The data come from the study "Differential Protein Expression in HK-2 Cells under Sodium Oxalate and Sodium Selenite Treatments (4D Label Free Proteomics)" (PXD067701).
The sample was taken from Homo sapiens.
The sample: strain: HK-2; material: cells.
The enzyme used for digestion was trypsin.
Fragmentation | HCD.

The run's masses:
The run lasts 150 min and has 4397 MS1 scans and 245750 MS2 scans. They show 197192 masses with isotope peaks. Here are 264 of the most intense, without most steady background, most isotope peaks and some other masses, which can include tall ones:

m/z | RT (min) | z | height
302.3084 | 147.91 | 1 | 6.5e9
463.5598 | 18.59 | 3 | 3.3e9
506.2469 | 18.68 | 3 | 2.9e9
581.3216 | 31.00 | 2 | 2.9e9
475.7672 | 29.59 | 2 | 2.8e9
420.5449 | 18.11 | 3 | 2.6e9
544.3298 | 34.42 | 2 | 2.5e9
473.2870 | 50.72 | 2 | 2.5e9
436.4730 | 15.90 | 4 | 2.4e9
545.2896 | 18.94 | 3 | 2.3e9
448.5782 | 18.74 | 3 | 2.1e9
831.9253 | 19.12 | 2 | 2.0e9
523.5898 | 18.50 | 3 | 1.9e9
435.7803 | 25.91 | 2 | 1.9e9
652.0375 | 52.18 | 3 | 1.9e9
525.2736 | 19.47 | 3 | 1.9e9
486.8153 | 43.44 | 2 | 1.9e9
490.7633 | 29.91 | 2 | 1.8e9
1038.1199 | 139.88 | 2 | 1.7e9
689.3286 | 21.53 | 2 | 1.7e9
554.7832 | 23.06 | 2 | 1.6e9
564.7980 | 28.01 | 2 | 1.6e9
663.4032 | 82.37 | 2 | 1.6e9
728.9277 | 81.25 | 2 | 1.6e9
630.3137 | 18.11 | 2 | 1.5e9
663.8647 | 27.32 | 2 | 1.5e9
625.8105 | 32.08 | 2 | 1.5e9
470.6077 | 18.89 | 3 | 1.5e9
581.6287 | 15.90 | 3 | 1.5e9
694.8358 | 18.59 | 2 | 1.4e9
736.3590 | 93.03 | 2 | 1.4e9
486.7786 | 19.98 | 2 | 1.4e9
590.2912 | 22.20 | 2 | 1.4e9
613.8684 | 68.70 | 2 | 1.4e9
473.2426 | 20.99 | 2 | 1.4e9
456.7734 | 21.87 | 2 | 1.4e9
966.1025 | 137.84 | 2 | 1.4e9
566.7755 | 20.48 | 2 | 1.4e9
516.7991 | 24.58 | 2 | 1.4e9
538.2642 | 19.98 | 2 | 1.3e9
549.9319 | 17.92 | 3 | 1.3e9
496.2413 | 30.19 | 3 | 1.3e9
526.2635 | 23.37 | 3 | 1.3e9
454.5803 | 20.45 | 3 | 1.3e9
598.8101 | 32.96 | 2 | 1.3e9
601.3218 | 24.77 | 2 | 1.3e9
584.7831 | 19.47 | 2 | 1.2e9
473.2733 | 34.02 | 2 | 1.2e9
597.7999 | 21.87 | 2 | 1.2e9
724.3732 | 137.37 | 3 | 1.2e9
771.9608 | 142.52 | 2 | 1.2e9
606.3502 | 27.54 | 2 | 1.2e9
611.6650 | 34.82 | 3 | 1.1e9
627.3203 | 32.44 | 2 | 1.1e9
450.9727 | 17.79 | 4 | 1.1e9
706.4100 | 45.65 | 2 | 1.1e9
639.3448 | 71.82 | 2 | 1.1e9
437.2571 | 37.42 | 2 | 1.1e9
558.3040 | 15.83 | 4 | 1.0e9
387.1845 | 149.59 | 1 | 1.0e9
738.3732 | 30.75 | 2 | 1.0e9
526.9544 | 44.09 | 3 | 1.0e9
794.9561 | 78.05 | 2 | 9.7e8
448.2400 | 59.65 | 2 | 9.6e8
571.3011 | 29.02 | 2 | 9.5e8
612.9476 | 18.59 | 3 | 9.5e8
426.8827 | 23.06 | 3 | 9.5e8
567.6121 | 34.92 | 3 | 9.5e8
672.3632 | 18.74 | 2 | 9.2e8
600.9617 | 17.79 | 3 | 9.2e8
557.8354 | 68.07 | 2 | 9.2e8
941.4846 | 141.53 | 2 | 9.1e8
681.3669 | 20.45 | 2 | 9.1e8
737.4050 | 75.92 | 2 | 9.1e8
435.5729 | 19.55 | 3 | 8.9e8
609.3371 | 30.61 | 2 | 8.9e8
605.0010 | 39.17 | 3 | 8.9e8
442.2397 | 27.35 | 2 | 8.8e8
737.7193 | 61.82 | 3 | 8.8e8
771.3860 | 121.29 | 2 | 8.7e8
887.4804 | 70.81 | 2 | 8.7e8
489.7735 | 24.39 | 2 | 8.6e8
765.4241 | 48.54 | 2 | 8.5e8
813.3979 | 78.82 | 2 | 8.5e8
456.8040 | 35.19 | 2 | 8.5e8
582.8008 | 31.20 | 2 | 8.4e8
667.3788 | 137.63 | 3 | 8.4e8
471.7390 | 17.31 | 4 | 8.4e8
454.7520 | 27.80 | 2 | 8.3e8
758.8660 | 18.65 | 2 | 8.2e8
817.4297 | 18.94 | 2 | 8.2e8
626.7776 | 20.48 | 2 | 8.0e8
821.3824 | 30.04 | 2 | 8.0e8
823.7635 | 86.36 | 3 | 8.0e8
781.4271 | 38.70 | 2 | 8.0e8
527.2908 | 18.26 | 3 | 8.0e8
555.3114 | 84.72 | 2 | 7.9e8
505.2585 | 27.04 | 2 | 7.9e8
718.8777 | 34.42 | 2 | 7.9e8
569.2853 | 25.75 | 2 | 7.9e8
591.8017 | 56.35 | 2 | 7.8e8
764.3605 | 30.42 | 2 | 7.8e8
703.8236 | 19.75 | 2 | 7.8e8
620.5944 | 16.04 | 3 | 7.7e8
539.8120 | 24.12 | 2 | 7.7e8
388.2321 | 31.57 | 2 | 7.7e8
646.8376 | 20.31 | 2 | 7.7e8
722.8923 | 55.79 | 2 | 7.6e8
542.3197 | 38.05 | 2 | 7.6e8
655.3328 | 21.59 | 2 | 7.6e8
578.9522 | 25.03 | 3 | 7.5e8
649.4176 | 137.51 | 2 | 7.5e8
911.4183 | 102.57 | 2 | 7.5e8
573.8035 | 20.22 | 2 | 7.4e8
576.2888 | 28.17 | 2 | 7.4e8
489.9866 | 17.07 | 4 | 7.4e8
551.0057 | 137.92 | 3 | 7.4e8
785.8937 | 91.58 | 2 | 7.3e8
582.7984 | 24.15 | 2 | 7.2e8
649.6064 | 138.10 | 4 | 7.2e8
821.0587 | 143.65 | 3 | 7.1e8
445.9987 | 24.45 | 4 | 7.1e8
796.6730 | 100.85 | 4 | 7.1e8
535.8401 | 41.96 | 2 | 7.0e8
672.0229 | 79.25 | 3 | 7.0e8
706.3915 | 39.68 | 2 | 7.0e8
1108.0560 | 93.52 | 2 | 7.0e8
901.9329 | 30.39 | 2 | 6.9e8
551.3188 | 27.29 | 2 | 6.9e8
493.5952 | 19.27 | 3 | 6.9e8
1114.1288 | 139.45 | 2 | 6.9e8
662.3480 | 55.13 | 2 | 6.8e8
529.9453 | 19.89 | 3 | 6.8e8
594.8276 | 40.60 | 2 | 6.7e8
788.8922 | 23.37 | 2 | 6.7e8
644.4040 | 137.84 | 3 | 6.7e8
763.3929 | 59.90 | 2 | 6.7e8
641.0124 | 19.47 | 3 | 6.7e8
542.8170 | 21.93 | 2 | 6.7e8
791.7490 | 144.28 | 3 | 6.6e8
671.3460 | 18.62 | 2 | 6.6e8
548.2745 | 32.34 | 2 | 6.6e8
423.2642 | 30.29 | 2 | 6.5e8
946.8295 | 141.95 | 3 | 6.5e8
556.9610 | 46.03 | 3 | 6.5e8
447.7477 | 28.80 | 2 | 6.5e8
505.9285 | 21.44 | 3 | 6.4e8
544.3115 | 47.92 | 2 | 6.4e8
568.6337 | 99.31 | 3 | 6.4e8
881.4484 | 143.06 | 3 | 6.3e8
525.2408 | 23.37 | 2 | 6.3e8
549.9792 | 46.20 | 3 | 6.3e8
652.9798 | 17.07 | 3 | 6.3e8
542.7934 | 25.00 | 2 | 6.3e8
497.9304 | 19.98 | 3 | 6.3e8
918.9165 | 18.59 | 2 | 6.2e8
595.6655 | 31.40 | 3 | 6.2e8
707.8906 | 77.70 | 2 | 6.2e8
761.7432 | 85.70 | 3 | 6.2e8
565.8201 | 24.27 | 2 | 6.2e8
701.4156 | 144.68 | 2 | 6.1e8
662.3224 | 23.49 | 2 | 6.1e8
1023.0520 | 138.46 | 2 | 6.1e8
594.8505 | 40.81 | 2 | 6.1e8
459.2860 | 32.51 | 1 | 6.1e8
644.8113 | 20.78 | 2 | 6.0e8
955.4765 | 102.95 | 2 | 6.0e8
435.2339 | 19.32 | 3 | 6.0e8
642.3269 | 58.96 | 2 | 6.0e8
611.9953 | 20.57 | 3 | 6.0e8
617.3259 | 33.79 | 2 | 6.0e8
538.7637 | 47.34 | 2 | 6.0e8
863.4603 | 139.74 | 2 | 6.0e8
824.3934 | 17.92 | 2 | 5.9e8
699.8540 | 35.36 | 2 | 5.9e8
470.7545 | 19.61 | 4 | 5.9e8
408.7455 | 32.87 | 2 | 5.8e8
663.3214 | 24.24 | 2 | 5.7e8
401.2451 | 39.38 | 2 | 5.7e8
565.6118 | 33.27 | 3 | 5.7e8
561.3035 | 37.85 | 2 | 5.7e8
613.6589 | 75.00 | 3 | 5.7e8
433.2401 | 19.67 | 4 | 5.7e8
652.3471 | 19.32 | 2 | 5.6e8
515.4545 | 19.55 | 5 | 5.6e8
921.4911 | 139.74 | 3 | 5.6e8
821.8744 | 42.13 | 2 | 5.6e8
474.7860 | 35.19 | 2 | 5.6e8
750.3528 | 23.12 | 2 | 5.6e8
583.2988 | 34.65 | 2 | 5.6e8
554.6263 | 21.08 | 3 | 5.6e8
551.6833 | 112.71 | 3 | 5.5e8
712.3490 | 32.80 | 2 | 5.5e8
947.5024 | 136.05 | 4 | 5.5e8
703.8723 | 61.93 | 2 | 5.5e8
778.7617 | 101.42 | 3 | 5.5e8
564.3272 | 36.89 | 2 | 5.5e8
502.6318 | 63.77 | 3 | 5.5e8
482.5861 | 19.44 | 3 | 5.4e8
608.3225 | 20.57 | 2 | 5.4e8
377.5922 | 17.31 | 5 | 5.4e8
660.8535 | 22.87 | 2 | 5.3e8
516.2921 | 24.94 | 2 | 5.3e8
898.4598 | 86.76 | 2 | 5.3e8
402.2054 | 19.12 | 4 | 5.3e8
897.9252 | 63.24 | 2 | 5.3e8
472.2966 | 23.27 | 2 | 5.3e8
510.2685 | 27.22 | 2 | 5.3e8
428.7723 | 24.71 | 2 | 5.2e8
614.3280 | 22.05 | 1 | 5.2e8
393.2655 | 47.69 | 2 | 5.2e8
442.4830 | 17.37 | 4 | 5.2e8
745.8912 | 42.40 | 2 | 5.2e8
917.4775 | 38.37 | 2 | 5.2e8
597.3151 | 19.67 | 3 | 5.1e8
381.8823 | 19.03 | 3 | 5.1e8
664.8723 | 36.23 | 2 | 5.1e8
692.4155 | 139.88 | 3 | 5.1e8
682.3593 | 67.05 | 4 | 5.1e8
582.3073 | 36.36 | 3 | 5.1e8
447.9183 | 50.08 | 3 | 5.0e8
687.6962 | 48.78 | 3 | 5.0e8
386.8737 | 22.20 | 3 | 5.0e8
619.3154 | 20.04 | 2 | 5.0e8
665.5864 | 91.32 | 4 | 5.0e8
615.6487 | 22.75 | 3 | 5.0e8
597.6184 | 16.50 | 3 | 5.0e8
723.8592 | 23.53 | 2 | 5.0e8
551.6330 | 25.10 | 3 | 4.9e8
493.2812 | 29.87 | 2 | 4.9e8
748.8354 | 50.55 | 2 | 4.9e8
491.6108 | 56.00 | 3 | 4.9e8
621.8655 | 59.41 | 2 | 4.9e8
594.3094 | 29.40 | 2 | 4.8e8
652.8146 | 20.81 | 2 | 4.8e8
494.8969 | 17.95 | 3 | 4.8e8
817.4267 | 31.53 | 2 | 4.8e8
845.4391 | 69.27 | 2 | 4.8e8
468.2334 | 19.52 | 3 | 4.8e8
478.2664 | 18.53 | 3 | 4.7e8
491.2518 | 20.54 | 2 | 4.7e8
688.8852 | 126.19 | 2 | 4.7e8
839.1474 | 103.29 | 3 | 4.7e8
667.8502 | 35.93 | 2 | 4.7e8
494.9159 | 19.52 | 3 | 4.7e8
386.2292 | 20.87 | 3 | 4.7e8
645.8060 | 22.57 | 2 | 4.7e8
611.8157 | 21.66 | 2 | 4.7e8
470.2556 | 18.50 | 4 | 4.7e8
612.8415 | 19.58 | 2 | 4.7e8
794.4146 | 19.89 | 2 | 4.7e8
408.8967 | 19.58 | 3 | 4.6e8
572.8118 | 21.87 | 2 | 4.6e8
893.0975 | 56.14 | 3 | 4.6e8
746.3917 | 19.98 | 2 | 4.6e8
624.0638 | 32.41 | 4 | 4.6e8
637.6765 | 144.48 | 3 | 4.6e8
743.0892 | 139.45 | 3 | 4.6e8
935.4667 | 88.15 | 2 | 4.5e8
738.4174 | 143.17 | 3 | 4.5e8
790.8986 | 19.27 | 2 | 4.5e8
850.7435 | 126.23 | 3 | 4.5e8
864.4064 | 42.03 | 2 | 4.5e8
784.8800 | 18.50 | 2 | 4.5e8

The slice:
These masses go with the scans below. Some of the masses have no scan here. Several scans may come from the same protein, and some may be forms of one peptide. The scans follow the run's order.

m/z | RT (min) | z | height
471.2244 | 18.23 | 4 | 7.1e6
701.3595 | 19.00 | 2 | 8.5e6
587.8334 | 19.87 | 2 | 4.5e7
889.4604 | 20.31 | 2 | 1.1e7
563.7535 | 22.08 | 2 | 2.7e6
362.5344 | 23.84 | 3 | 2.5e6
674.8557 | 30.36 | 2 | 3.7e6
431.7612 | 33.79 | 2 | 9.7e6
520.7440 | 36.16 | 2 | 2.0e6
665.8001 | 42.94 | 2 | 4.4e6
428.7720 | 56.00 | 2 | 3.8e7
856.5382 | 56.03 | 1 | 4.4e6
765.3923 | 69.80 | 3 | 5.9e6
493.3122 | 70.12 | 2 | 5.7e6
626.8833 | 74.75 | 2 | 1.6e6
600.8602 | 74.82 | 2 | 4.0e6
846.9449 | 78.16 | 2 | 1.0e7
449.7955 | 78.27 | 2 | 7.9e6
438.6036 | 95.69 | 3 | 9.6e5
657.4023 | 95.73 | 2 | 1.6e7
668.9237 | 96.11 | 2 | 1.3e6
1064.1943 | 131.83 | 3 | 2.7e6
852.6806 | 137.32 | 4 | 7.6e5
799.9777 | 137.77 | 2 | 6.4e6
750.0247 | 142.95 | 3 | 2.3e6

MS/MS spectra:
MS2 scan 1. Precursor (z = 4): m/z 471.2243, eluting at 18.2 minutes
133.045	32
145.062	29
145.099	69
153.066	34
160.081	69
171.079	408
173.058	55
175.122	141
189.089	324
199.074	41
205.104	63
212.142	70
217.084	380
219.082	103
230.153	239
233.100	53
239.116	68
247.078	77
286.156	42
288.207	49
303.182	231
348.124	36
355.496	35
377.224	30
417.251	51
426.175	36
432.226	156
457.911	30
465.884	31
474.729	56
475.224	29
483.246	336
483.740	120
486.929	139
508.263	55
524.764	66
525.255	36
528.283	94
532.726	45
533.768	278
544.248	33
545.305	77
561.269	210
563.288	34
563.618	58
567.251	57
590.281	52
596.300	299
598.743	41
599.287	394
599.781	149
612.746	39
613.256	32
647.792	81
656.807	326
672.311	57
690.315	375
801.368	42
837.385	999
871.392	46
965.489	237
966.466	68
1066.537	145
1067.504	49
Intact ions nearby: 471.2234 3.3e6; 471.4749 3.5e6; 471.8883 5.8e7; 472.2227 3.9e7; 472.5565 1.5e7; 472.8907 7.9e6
Fragment annotation:
* 133.045 = imm C(cam)
* 175.122 = y1
* 239.116 = b2
* 288.207 = y2
* 417.251 = y3
* 528.283 = y4-NH3
* 532.726 = b9(2+)
* 545.305 = y4
* 612.746 = b10(2+)
* 672.311 = y11(2+)
Likeliest peptide: THYHAMHADC[Carbamidomethyl]LQELR - fairly high

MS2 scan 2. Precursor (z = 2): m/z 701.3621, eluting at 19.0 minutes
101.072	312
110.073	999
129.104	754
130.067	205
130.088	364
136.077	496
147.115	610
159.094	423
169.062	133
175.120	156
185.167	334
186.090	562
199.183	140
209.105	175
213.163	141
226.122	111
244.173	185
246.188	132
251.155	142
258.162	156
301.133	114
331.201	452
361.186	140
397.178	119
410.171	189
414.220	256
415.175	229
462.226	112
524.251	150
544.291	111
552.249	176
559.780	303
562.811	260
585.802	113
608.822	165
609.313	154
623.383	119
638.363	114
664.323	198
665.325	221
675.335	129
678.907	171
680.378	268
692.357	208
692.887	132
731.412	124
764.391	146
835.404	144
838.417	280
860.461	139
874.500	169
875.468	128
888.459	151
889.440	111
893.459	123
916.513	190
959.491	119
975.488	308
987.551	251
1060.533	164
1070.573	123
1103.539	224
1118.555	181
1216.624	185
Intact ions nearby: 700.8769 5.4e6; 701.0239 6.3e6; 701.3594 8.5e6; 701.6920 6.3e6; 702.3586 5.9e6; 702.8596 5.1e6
Fragment annotation:
* 101.072 = imm Q
* 169.062 = b2-NH3
* 175.120 = y1
* 186.090 = b2
* 361.186 = y3
* 524.251 = b5-H2O
* 608.822 = y10(2+)
* 664.323 = y11-NH3(2+)
* 692.357 = parent-H2O(2+)
* 731.412 = y6
* 860.461 = y7
* 975.488 = y8
* 1103.539 = y9
* 1216.624 = y10
Likeliest peptide: GQLQDELEKGER - high

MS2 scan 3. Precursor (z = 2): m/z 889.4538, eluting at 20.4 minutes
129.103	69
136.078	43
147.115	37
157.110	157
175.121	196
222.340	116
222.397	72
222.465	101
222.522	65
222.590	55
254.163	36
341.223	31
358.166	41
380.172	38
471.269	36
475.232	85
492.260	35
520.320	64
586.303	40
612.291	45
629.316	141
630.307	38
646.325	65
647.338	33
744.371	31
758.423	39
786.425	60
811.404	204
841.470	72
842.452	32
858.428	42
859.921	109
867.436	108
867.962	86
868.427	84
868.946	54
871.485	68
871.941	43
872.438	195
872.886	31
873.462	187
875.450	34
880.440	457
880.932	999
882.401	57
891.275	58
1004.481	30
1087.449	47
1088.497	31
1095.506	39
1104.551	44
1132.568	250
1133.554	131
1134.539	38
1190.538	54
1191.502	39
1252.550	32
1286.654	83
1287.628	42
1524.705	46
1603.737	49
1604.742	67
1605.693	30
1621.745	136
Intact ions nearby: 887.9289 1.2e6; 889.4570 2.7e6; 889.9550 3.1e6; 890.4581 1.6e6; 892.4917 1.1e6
Fragment annotation:
* 136.078 = imm Y
* 175.121 = y1
* 254.163 = b2
* 475.232 = y4-NH3
* 492.260 = y4
* 612.291 = y11(2+)
* 629.316 = y6-NH3
* 646.325 = y6
* 811.404 = y15(2+)
* 875.450 = y8
* 880.440 = parent-H2O(2+)
* 880.932 = parent-NH3(2+)
* 1004.481 = b9
* 1095.506 = y10
* 1104.551 = a10
* 1132.568 = b10
* 1524.705 = y14
* 1603.737 = b15
* 1604.742 = y15-NH3
* 1621.745 = y15
Likeliest peptide: RPPFGQGYTQPGPGYR - high

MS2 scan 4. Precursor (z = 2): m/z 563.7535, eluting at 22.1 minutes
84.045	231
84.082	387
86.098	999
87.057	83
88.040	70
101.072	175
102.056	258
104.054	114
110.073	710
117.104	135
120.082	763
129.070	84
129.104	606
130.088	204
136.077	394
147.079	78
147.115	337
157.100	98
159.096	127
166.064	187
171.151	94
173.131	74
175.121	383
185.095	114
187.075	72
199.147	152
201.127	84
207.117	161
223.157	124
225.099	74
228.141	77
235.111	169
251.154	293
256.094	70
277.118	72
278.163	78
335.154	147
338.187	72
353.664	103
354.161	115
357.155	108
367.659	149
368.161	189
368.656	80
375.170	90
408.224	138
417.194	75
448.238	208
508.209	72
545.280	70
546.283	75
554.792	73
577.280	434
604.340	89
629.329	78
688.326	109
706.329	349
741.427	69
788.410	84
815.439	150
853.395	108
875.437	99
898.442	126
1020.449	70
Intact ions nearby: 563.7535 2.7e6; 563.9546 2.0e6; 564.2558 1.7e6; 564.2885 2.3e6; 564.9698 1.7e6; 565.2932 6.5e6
Fragment annotation:
* 84.045 = imm E-H2O
* 86.098 = imm L/I
* 102.056 = a1
* 120.082 = imm F
* 175.121 = y1
* 187.075 = b2
* 256.094 = b3-H2O
* 335.154 = y2
* 353.664 = y5(2+)
* 448.238 = y3
* 577.280 = y4
* 688.326 = y5-H2O
* 706.329 = y5
* 853.395 = y6
Likeliest peptide: EGSFEELC[Carbamidomethyl]R - high

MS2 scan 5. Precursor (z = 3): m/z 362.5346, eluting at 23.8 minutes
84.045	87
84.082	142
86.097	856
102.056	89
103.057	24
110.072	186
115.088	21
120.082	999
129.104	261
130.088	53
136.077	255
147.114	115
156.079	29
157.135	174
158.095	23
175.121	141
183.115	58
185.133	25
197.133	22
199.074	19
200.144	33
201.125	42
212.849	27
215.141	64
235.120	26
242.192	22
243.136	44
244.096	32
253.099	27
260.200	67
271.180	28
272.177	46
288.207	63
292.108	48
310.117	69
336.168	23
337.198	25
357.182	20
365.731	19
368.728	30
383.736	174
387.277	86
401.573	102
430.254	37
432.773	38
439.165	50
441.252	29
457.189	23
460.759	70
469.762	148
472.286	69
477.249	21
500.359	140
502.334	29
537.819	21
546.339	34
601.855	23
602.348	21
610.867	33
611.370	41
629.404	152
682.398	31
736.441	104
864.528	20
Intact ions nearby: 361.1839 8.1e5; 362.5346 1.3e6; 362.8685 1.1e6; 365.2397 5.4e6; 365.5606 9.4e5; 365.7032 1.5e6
Fragment annotation:
* 84.045 = imm E-H2O
* 86.097 = imm L/I
* 102.056 = imm E
* 110.072 = imm H
* 120.082 = imm F
* 158.095 = y1-NH3
* 175.121 = y1
* 215.141 = internal EL-CO
* 243.136 = internal EL
* 271.180 = y2-NH3
* 288.207 = y2
* 310.117 = internal GDH
* 383.736 = y6(2+)
* 387.277 = y3
* 439.165 = internal GDHE
* 441.252 = y7(2+)
* 457.189 = b4
* 460.759 = y8-H2O(2+)
* 469.762 = y8(2+)
* 500.359 = y4
* 629.404 = y5
Likeliest peptide: FGDHELVIR - high

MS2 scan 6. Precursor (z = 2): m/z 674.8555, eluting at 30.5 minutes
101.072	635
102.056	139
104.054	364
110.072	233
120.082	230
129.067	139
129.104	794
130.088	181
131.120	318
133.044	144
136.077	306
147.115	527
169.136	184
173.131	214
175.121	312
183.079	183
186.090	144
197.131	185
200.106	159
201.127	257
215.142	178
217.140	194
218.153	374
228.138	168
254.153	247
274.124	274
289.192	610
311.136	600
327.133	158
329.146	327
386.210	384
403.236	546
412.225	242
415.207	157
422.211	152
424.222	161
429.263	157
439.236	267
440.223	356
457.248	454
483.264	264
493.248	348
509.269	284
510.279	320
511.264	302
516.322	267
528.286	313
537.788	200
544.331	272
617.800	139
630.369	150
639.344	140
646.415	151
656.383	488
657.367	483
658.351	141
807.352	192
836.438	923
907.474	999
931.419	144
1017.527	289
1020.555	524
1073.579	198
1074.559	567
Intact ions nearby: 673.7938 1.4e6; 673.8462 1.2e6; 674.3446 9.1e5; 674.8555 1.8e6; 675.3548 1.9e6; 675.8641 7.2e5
Fragment annotation:
* 101.072 = imm Q
* 102.056 = a1
* 136.077 = imm Y
* 175.121 = y1
* 183.079 = b2-H2O
* 311.136 = b3-H2O
* 329.146 = b3
* 424.222 = b4-H2O
* 544.331 = y5
* 836.438 = y7
* 907.474 = y8
* 1020.555 = y9
Likeliest peptide: EAQLAYELQGAR - fairly high

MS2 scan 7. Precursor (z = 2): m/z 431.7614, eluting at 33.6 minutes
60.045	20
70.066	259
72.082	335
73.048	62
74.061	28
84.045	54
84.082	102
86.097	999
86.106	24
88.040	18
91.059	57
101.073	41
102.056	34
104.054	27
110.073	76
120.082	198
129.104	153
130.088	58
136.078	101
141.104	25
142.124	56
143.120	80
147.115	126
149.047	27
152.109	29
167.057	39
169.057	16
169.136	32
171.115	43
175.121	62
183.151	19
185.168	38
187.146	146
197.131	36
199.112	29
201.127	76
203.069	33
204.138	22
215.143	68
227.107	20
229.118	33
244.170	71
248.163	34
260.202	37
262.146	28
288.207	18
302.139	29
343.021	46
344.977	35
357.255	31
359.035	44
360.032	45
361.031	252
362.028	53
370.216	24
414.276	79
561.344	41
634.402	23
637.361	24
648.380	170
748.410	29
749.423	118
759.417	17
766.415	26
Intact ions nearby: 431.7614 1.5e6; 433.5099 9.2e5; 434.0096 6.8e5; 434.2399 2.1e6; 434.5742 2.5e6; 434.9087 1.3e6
Fragment annotation:
* 60.045 = imm S
* 70.066 = imm P
* 74.061 = imm T
* 84.082 = imm K-NH3
* 86.097 = imm L/I
* 120.082 = imm F
* 129.104 = y1-H2O
* 130.088 = y1-NH3
* 147.115 = y1
* 187.146 = a2
* 197.131 = b2-H2O
* 215.143 = b2
* 260.202 = y2
* 357.255 = y3
* 414.276 = y4
* 561.344 = y5
* 648.380 = y6
* 749.423 = y7
Likeliest peptide: LTSFGPLK - high

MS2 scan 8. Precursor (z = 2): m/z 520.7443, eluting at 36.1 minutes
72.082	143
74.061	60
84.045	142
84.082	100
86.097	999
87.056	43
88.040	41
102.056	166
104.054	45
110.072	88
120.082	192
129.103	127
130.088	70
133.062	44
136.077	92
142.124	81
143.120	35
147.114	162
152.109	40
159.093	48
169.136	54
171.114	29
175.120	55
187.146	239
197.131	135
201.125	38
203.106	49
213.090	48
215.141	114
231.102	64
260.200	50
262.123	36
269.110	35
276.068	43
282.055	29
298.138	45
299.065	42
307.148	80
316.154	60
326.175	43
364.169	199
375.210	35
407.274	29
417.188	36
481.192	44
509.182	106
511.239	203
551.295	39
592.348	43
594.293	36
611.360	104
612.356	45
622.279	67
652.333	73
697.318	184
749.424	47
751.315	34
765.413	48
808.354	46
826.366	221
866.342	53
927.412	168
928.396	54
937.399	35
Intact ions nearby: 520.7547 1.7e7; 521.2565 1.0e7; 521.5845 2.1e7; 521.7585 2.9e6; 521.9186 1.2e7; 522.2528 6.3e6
Fragment annotation:
* 84.045 = imm Q-NH3
* 86.097 = imm L/I
* 88.040 = a1
* 104.054 = imm M
* 120.082 = imm F
* 175.120 = y1
* 276.068 = b2
* 417.188 = y3-NH3
* 652.333 = y5
* 765.413 = y6
Likeliest peptide: DC[Carbamidomethyl]LAFQMR - very low

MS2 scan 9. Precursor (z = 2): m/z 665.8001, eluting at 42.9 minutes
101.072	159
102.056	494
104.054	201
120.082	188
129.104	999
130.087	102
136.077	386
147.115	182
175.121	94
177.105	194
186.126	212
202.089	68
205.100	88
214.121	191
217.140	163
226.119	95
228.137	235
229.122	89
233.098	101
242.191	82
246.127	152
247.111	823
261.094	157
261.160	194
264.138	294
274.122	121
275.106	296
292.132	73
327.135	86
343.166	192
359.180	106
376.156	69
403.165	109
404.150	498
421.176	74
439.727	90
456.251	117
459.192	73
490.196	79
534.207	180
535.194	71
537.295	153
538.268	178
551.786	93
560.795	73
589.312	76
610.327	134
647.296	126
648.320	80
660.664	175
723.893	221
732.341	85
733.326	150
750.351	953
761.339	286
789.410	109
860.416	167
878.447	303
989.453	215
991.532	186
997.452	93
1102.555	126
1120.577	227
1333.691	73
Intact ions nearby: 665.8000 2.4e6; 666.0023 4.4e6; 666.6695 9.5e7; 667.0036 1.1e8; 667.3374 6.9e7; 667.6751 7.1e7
Fragment annotation:
* 102.056 = imm E
* 120.082 = imm F
* 175.121 = y1
* 177.105 = a2
* 205.100 = b2
* 997.452 = y8
Likeliest peptide: GFEGSFEELC[Carbamidomethyl]R - fairly high

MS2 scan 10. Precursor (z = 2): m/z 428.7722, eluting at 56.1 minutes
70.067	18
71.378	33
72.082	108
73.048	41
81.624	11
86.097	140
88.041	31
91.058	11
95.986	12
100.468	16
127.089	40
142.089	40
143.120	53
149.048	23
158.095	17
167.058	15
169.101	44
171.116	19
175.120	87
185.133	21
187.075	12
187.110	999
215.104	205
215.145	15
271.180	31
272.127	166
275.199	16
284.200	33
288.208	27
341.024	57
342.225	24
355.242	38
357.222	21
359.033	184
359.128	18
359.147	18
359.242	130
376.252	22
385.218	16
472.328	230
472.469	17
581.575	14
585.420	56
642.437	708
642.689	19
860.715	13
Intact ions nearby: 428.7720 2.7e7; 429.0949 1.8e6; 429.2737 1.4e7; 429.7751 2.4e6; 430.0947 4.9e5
Fragment annotation:
* 86.097 = imm L/I
* 158.095 = y1-NH3
* 175.120 = y1
* 271.180 = y2-NH3
* 272.127 = b3
* 288.208 = y2
* 359.242 = y3
* 472.328 = y4
* 585.420 = y5
Likeliest peptide: EAALIALR - high

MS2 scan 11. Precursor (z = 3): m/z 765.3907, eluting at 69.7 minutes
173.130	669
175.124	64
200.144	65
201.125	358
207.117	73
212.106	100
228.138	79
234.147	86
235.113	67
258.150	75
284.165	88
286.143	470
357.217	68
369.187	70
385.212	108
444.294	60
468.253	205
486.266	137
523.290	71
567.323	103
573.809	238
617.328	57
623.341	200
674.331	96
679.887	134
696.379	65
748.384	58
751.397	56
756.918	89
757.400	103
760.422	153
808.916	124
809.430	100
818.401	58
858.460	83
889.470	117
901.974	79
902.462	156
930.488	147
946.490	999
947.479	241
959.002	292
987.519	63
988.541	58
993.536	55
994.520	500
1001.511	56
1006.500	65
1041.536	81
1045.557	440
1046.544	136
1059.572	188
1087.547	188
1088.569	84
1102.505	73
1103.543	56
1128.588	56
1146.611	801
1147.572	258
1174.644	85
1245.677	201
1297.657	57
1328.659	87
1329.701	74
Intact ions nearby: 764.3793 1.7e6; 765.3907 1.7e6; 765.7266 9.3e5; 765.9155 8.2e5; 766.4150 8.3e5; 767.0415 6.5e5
Fragment annotation: none made
Likeliest peptide: no reliable match

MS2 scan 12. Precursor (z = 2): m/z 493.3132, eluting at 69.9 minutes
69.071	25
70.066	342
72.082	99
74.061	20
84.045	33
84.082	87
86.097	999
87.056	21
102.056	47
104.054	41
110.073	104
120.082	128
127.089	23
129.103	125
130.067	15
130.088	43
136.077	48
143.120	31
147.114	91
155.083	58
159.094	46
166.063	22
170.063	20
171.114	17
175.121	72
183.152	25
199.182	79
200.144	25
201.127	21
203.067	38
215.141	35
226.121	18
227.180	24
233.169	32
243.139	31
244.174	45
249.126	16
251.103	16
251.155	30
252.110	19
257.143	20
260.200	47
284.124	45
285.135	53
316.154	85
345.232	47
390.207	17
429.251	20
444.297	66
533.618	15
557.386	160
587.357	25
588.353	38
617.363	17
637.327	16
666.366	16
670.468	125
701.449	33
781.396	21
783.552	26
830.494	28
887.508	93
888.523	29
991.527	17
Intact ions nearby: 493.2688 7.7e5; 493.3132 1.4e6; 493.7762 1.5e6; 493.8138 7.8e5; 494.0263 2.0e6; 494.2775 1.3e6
Fragment annotation:
* 72.082 = imm V
* 86.097 = imm L/I
* 143.120 = internal GL-CO
* 171.114 = internal GL
* 175.121 = y1
* 199.182 = internal II-CO
* 203.067 = b2
* 227.180 = internal II
* 316.154 = b3
* 345.232 = y3
* 444.297 = y4
* 557.386 = y5
* 670.468 = y6
* 783.552 = y7
Likeliest peptide: SDIILVGLR - high

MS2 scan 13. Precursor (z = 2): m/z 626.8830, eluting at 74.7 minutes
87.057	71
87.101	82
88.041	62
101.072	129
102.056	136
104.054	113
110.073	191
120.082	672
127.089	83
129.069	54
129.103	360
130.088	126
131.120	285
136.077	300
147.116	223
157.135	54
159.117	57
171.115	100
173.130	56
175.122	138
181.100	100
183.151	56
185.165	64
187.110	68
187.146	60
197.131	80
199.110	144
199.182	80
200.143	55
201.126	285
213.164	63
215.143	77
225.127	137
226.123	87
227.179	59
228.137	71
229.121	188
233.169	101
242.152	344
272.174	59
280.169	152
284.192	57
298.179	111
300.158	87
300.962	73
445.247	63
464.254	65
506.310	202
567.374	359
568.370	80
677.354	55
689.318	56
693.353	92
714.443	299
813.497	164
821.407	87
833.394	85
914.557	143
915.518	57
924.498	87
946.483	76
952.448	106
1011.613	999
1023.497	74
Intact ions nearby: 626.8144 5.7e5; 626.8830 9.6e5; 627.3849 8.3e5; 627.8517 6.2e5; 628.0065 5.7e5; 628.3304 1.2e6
Fragment annotation:
* 101.072 = imm Q
* 120.082 = imm F
* 175.122 = y1
* 225.127 = b2-NH3
* 242.152 = b2
* 272.174 = y2
* 280.169 = internal PTV-H2O
* 284.192 = y5(2+)
* 298.179 = internal PTV
* 506.310 = y9(2+)
* 567.374 = y5
* 714.443 = y6
* 813.497 = y7
* 914.557 = y8
* 1011.613 = y9
Likeliest peptide: LQPTVFPVVPR - high

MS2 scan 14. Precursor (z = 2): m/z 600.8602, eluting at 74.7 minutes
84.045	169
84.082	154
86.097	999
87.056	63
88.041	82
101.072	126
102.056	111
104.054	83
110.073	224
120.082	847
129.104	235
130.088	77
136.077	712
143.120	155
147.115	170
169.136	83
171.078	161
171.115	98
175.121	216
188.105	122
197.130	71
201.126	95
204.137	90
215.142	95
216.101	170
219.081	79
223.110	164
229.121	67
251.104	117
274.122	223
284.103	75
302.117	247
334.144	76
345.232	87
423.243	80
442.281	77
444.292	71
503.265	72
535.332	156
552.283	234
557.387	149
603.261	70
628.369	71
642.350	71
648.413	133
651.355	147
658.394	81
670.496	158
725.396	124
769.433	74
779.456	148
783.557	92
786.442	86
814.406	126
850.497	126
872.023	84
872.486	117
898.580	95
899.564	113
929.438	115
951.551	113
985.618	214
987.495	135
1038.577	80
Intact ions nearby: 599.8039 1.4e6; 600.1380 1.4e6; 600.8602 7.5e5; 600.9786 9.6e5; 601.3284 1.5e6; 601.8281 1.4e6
Relative to scan 12, this peptide measures about 215.09 Da heavier. Shared peaks include that scan's y1, y3, y4, y5 and y7.
Fragment annotation:
* 86.097 = imm L/I
* 87.056 = a1
* 88.041 = imm D
* 175.121 = y1
* 188.105 = a2
* 216.101 = b2
* 345.232 = y3
* 444.292 = y4
* 535.332 = y10-NH3(2+)
* 557.387 = y5
* 783.557 = y7
* 898.580 = y8
* 985.618 = y9
Likeliest peptide: NTSDIILVGLR - fairly high

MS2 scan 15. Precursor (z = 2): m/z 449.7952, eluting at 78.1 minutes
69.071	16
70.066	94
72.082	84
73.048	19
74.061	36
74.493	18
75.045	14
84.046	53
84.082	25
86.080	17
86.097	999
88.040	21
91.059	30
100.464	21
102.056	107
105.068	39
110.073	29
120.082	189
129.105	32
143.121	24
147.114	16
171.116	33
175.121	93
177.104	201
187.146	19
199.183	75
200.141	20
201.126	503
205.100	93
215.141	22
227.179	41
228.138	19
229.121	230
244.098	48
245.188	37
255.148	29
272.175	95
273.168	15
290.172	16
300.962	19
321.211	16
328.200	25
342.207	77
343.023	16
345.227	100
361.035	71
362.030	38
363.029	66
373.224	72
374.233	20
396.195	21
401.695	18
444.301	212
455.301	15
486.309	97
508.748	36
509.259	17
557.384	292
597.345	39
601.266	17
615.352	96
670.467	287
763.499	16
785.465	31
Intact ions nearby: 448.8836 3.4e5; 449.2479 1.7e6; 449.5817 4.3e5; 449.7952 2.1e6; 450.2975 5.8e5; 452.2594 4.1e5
Compared with scan 12, the neutral mass is about 87.04 Da lighter. Recurring here: that scan's y1, y3, y4, y5 and y6. Shifted by that mass: scan 12's b3 to 229.121 (b2 here).
Fragment annotation:
* 72.082 = imm V
* 86.097 = imm L/I
* 88.040 = a1
* 143.121 = internal GL-CO
* 171.116 = internal GL
* 175.121 = y1
* 199.183 = internal II-CO
* 201.126 = a2
* 227.179 = internal II
* 229.121 = b2
* 328.200 = y3-NH3
* 342.207 = b3
* 345.227 = y3
* 444.301 = y4
* 557.384 = y5
* 670.467 = y6
Likeliest peptide: DIILVGLR - high

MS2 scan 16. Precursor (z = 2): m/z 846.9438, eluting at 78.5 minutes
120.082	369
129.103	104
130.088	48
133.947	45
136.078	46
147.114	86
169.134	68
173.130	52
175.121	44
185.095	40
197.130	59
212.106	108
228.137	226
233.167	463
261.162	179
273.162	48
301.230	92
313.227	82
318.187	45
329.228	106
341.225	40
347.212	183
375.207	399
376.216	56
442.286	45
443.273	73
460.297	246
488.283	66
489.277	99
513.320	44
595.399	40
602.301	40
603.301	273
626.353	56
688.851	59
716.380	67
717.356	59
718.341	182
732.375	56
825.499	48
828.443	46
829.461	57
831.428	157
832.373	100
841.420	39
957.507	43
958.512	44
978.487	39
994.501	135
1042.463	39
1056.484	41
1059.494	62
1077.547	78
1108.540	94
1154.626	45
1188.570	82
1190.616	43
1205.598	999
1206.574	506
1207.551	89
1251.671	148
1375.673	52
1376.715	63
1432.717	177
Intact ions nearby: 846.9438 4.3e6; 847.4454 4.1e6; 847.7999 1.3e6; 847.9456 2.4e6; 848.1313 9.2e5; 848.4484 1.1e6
Fragment annotation:
* 120.082 = imm F
* 129.103 = y1-H2O
* 130.088 = y1-NH3
* 136.078 = imm Y
* 147.114 = y1
* 212.106 = internal PN
* 228.137 = internal LN
* 233.167 = a2
* 261.162 = b2
* 318.187 = b3
* 347.212 = a4
* 375.207 = b4
* 460.297 = a5
* 488.283 = b5
* 489.277 = y4
* 602.301 = internal PNYLN
* 603.301 = y10(2+)
* 718.341 = y6
* 831.428 = y7
* 958.512 = b9-NH3
* 994.501 = y8
* 1108.540 = y9
* 1188.570 = y10-NH3
* 1205.598 = y10
* 1375.673 = y12
* 1432.717 = y13
Likeliest peptide: FIGGLPNYLNDDQVK - high

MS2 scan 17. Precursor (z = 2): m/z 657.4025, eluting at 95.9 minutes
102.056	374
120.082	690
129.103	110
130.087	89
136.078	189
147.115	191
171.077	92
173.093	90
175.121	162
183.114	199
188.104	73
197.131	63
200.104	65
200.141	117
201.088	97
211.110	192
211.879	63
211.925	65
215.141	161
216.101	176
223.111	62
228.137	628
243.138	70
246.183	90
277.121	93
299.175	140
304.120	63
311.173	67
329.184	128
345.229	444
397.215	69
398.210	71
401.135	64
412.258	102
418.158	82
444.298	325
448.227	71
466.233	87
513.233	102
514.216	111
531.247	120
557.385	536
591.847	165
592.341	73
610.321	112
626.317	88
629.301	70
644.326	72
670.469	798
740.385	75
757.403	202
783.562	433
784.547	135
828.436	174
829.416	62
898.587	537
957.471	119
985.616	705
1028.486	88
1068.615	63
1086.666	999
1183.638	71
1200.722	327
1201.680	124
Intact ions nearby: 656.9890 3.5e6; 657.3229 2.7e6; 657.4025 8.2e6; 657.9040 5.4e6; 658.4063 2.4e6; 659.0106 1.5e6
Relative to scan 14, this peptide measures about 113.08 Da heavier. Recurring here: that scan's y1, y3, y4, y5, y7, y8 and y9. Moved by the same mass: scan 14's b2 to 329.184 (b3 here).
Fragment annotation:
* 175.121 = y1
* 188.104 = internal NT-CO
* 200.141 = a2
* 211.110 = b2-NH3
* 216.101 = internal NT
* 228.137 = b2
* 311.173 = b3-H2O
* 329.184 = b3
* 345.229 = y3
* 398.210 = b4-H2O
* 444.298 = y4
* 513.233 = b5-H2O
* 514.216 = b5-NH3
* 531.247 = b5
* 557.385 = y5
* 591.847 = y11-H2O(2+)
* 592.341 = y11-NH3(2+)
* 626.317 = b6-H2O
* 644.326 = b6
* 670.469 = y6
* 740.385 = b7-NH3
* 783.562 = y7
* 898.587 = y8
* 985.616 = y9
* 1086.666 = y10
* 1200.722 = y11
Likeliest peptide: INTSDIILVGLR - high

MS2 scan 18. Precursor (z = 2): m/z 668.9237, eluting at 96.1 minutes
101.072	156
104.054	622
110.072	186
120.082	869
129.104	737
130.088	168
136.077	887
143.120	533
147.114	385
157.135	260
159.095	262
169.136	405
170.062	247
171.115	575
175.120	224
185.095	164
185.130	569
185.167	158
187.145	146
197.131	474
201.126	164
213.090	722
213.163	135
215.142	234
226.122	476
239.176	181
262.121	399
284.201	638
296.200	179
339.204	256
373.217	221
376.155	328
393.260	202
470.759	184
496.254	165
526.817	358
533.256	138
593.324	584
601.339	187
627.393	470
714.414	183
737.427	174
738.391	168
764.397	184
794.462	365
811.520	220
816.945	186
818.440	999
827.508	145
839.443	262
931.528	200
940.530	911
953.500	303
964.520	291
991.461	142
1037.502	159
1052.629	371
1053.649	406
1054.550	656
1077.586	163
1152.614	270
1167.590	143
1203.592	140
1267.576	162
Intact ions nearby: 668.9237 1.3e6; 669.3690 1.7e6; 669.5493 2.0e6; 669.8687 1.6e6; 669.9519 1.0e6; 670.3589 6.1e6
Fragment annotation:
* 101.072 = imm Q
* 129.104 = y1-H2O
* 130.088 = y1-NH3
* 147.114 = y1
* 157.135 = a2
* 185.130 = b2
* 201.126 = y2-NH3
* 284.201 = b3
* 627.393 = y6
* 811.520 = y8
* 1053.649 = y10
Likeliest peptide: ALVLEALPQIAAK - high

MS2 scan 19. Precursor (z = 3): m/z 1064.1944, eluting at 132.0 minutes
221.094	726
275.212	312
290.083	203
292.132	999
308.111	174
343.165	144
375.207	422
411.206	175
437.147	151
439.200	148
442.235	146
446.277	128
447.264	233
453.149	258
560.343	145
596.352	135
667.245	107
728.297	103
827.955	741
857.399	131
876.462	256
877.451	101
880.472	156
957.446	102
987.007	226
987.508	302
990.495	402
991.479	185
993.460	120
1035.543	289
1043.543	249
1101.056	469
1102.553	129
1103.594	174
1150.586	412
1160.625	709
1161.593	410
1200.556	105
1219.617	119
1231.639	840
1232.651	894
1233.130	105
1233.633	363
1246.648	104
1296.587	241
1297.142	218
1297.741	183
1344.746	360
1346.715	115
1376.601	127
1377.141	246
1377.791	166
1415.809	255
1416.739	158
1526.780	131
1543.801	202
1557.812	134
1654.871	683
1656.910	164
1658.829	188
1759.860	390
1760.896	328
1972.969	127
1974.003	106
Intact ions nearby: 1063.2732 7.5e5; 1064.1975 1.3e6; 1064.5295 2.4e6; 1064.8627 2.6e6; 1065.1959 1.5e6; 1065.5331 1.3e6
Fragment annotation:
* 221.094 = b2
* 275.212 = y2
* 290.083 = internal C[Carbamidomethyl]E
* 292.132 = b3
* 343.165 = internal DIN
* 411.206 = a4
* 437.147 = internal FC[Carbamidomethyl]E
* 439.200 = b4
* 447.264 = y4
* 560.343 = y5
* 876.462 = y8
* 987.007 = y19(2+)
* 987.508 = y19(2+) 13C
* 990.495 = y9
* 1043.543 = y20(2+)
* 1101.056 = y21(2+)
* 1103.594 = y10
* 1150.586 = y22(2+)
* 1160.625 = y11
* 1231.639 = y12
* 1232.651 = y12 13C
* 1344.746 = y13
* 1526.780 = y15-NH3
* 1543.801 = y15
* 1658.829 = y16
Likeliest peptide: GYAFC[Carbamidomethyl]EYVDINVTDQAIAGLNGMQLGDKK - high

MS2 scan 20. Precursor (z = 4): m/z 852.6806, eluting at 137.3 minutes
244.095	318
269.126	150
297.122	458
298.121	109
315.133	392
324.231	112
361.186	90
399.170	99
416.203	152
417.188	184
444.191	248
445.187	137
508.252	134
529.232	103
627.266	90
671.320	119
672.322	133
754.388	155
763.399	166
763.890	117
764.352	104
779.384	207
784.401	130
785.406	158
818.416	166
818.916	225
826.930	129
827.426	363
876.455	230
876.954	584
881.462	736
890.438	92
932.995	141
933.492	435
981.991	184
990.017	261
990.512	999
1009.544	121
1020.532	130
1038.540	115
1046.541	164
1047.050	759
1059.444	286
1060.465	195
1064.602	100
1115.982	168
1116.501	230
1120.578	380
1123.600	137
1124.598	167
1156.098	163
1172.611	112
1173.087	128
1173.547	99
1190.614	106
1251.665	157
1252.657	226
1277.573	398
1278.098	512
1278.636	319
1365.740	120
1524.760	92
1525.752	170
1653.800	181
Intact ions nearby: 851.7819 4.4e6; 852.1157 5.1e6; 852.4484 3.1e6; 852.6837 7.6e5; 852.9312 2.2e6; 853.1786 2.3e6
Fragment annotation:
* 627.266 = y4
* 933.492 = b9-H2O
* 1059.444 = y17(2+)
* 1064.602 = b10
* 1115.982 = y18(2+)
Likeliest peptide: VIDGQDLLPLLLGTAQHSDHEFLMHYC[Carbamidomethyl]ER - low

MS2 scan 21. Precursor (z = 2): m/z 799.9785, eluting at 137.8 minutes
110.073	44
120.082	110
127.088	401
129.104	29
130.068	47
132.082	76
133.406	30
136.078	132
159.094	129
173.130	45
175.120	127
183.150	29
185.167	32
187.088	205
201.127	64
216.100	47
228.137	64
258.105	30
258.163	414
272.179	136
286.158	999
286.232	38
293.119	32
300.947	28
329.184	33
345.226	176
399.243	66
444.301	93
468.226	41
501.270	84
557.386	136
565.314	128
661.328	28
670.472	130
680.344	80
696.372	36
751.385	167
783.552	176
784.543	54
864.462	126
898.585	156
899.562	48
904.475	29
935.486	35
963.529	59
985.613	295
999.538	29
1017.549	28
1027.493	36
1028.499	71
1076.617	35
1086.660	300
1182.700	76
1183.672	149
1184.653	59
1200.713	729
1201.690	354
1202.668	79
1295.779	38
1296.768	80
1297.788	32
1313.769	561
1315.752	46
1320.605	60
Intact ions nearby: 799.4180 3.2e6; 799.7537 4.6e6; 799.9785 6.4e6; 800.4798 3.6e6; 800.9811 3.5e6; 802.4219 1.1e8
Against scan 17, this peptide measures about 285.15 Da heavier. Shared peaks include that scan's y4, y5, y6, y7, y8, y9, y10 and y11.
Fragment annotation:
* 159.094 = imm W
* 175.120 = y1
* 216.100 = internal NT
* 228.137 = internal IN
* 258.163 = a2
* 286.158 = b2
* 329.184 = internal INT
* 345.226 = y3
* 399.243 = b3
* 444.301 = y4
* 557.386 = y5
* 670.472 = y6
* 783.552 = y7
* 898.585 = y8
* 985.613 = y9
* 1086.660 = y10
* 1182.700 = y11-H2O
* 1183.672 = y11-NH3
* 1200.713 = y11
* 1295.779 = y12-H2O
* 1296.768 = y12-NH3
* 1313.769 = y12
Likeliest peptide: VWINTSDIILVGLR - high

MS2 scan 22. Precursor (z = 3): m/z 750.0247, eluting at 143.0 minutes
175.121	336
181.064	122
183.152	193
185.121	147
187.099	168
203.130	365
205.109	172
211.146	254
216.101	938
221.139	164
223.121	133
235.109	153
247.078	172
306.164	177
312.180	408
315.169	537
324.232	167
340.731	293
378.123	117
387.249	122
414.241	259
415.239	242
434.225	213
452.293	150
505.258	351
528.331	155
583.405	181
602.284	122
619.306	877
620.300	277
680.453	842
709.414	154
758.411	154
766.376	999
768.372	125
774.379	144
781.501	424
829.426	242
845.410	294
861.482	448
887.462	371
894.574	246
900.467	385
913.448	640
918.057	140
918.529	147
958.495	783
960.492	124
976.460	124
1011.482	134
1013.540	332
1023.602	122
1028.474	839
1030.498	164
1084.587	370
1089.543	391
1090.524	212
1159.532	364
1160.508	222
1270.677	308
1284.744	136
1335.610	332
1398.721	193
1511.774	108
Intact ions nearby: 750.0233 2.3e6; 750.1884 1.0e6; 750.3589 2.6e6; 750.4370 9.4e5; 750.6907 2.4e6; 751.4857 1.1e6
Fragment annotation:
* 175.121 = y1
* 183.152 = a2
* 211.146 = b2
* 306.164 = y2
* 378.123 = internal MMD
* 415.239 = b4
* 434.225 = y3
* 505.258 = y4
* 528.331 = b5
* 602.284 = y5-NH3
* 619.306 = y5
* 758.411 = b7
* 766.376 = y6
* 887.462 = b8
* 913.448 = y7
* 958.495 = b9
* 1028.474 = y8
* 1089.543 = b10
* 1335.610 = b12
Likeliest peptide: IPFGITEEAMMDFFNAQMR - high

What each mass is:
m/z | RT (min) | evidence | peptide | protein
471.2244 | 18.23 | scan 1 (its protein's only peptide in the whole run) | THYHAMHADC[Carbamidomethyl]LQELR | MICA (rests on one peptide)
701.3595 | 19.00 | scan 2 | GQLQDELEKGER | ERC1
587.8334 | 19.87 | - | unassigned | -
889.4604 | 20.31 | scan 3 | RPPFGQGYTQPGPGYR | TFG
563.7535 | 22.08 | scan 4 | EGSFEELC[Carbamidomethyl]R | ACSL1
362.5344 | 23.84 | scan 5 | FGDHELVIR | SLC9A6
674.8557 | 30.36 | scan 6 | EAQLAYELQGAR | FLOT2
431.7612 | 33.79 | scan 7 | LTSFGPLK | U2AF2
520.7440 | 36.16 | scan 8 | DC[Carbamidomethyl]LAFQMR (only a guess) | ARL6IP4, if the peptide is right
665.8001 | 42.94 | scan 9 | GFEGSFEELC[Carbamidomethyl]R | ACSL1
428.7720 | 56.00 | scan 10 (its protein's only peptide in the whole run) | EAALIALR | ATAD2B (or a close relative) (rests on one peptide)
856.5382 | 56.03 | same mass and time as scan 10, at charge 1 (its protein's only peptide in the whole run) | EAALIALR | ATAD2B (or a close relative) (rests on one peptide)
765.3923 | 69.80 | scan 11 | unassigned | -
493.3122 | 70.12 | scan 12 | SDIILVGLR | EIF1AY (or a close relative)
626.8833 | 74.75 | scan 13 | LQPTVFPVVPR | ACSL1
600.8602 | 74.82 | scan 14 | NTSDIILVGLR | EIF1AY (or a close relative)
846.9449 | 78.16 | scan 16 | FIGGLPNYLNDDQVK | U2AF2
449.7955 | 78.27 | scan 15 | DIILVGLR | EIF1AY (or a close relative)
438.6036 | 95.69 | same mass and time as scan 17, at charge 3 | INTSDIILVGLR | EIF1AY (or a close relative)
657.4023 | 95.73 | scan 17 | INTSDIILVGLR | EIF1AY (or a close relative)
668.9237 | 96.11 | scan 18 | ALVLEALPQIAAK | FLOT2
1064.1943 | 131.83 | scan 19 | GYAFC[Carbamidomethyl]EYVDINVTDQAIAGLNGMQLGDKK | U2AF2
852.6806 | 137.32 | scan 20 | VIDGQDLLPLLLGTAQHSDHEFLMHYC[Carbamidomethyl]ER (uncertain) | ARSL, if the peptide is right
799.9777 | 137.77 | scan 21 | VWINTSDIILVGLR | EIF1AY (or a close relative)
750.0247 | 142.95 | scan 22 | IPFGITEEAMMDFFNAQMR | U2AF2

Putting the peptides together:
- Scans 4, 9 and 13: 3 peptides of Long-chain-fatty-acid--CoA ligase 1 (ACSL1, P33121). These scans cover residues 358-368 and 616-626 of its 698 residues.
- Scans 6 and 18: 2 peptides of Flotillin-2 (FLOT2, Q14254). These scans cover residues 236-247 and 358-370 of its 428 residues.
- Scans 7, 16, 19 and 22: 4 peptides of Splicing factor U2AF 65 kDa subunit (U2AF2, P26368). These scans cover residues 156-174, 262-276, 279-286 and 301-329 of its 475 residues.
- Scans 12, 14, 15, 17 and 21: 5 peptides of Eukaryotic translation initiation factor 1A, Y-chromosomal (EIF1AY, O14602). These scans cover residues 69-82 of its 144 residues. Each could also come from a close relative.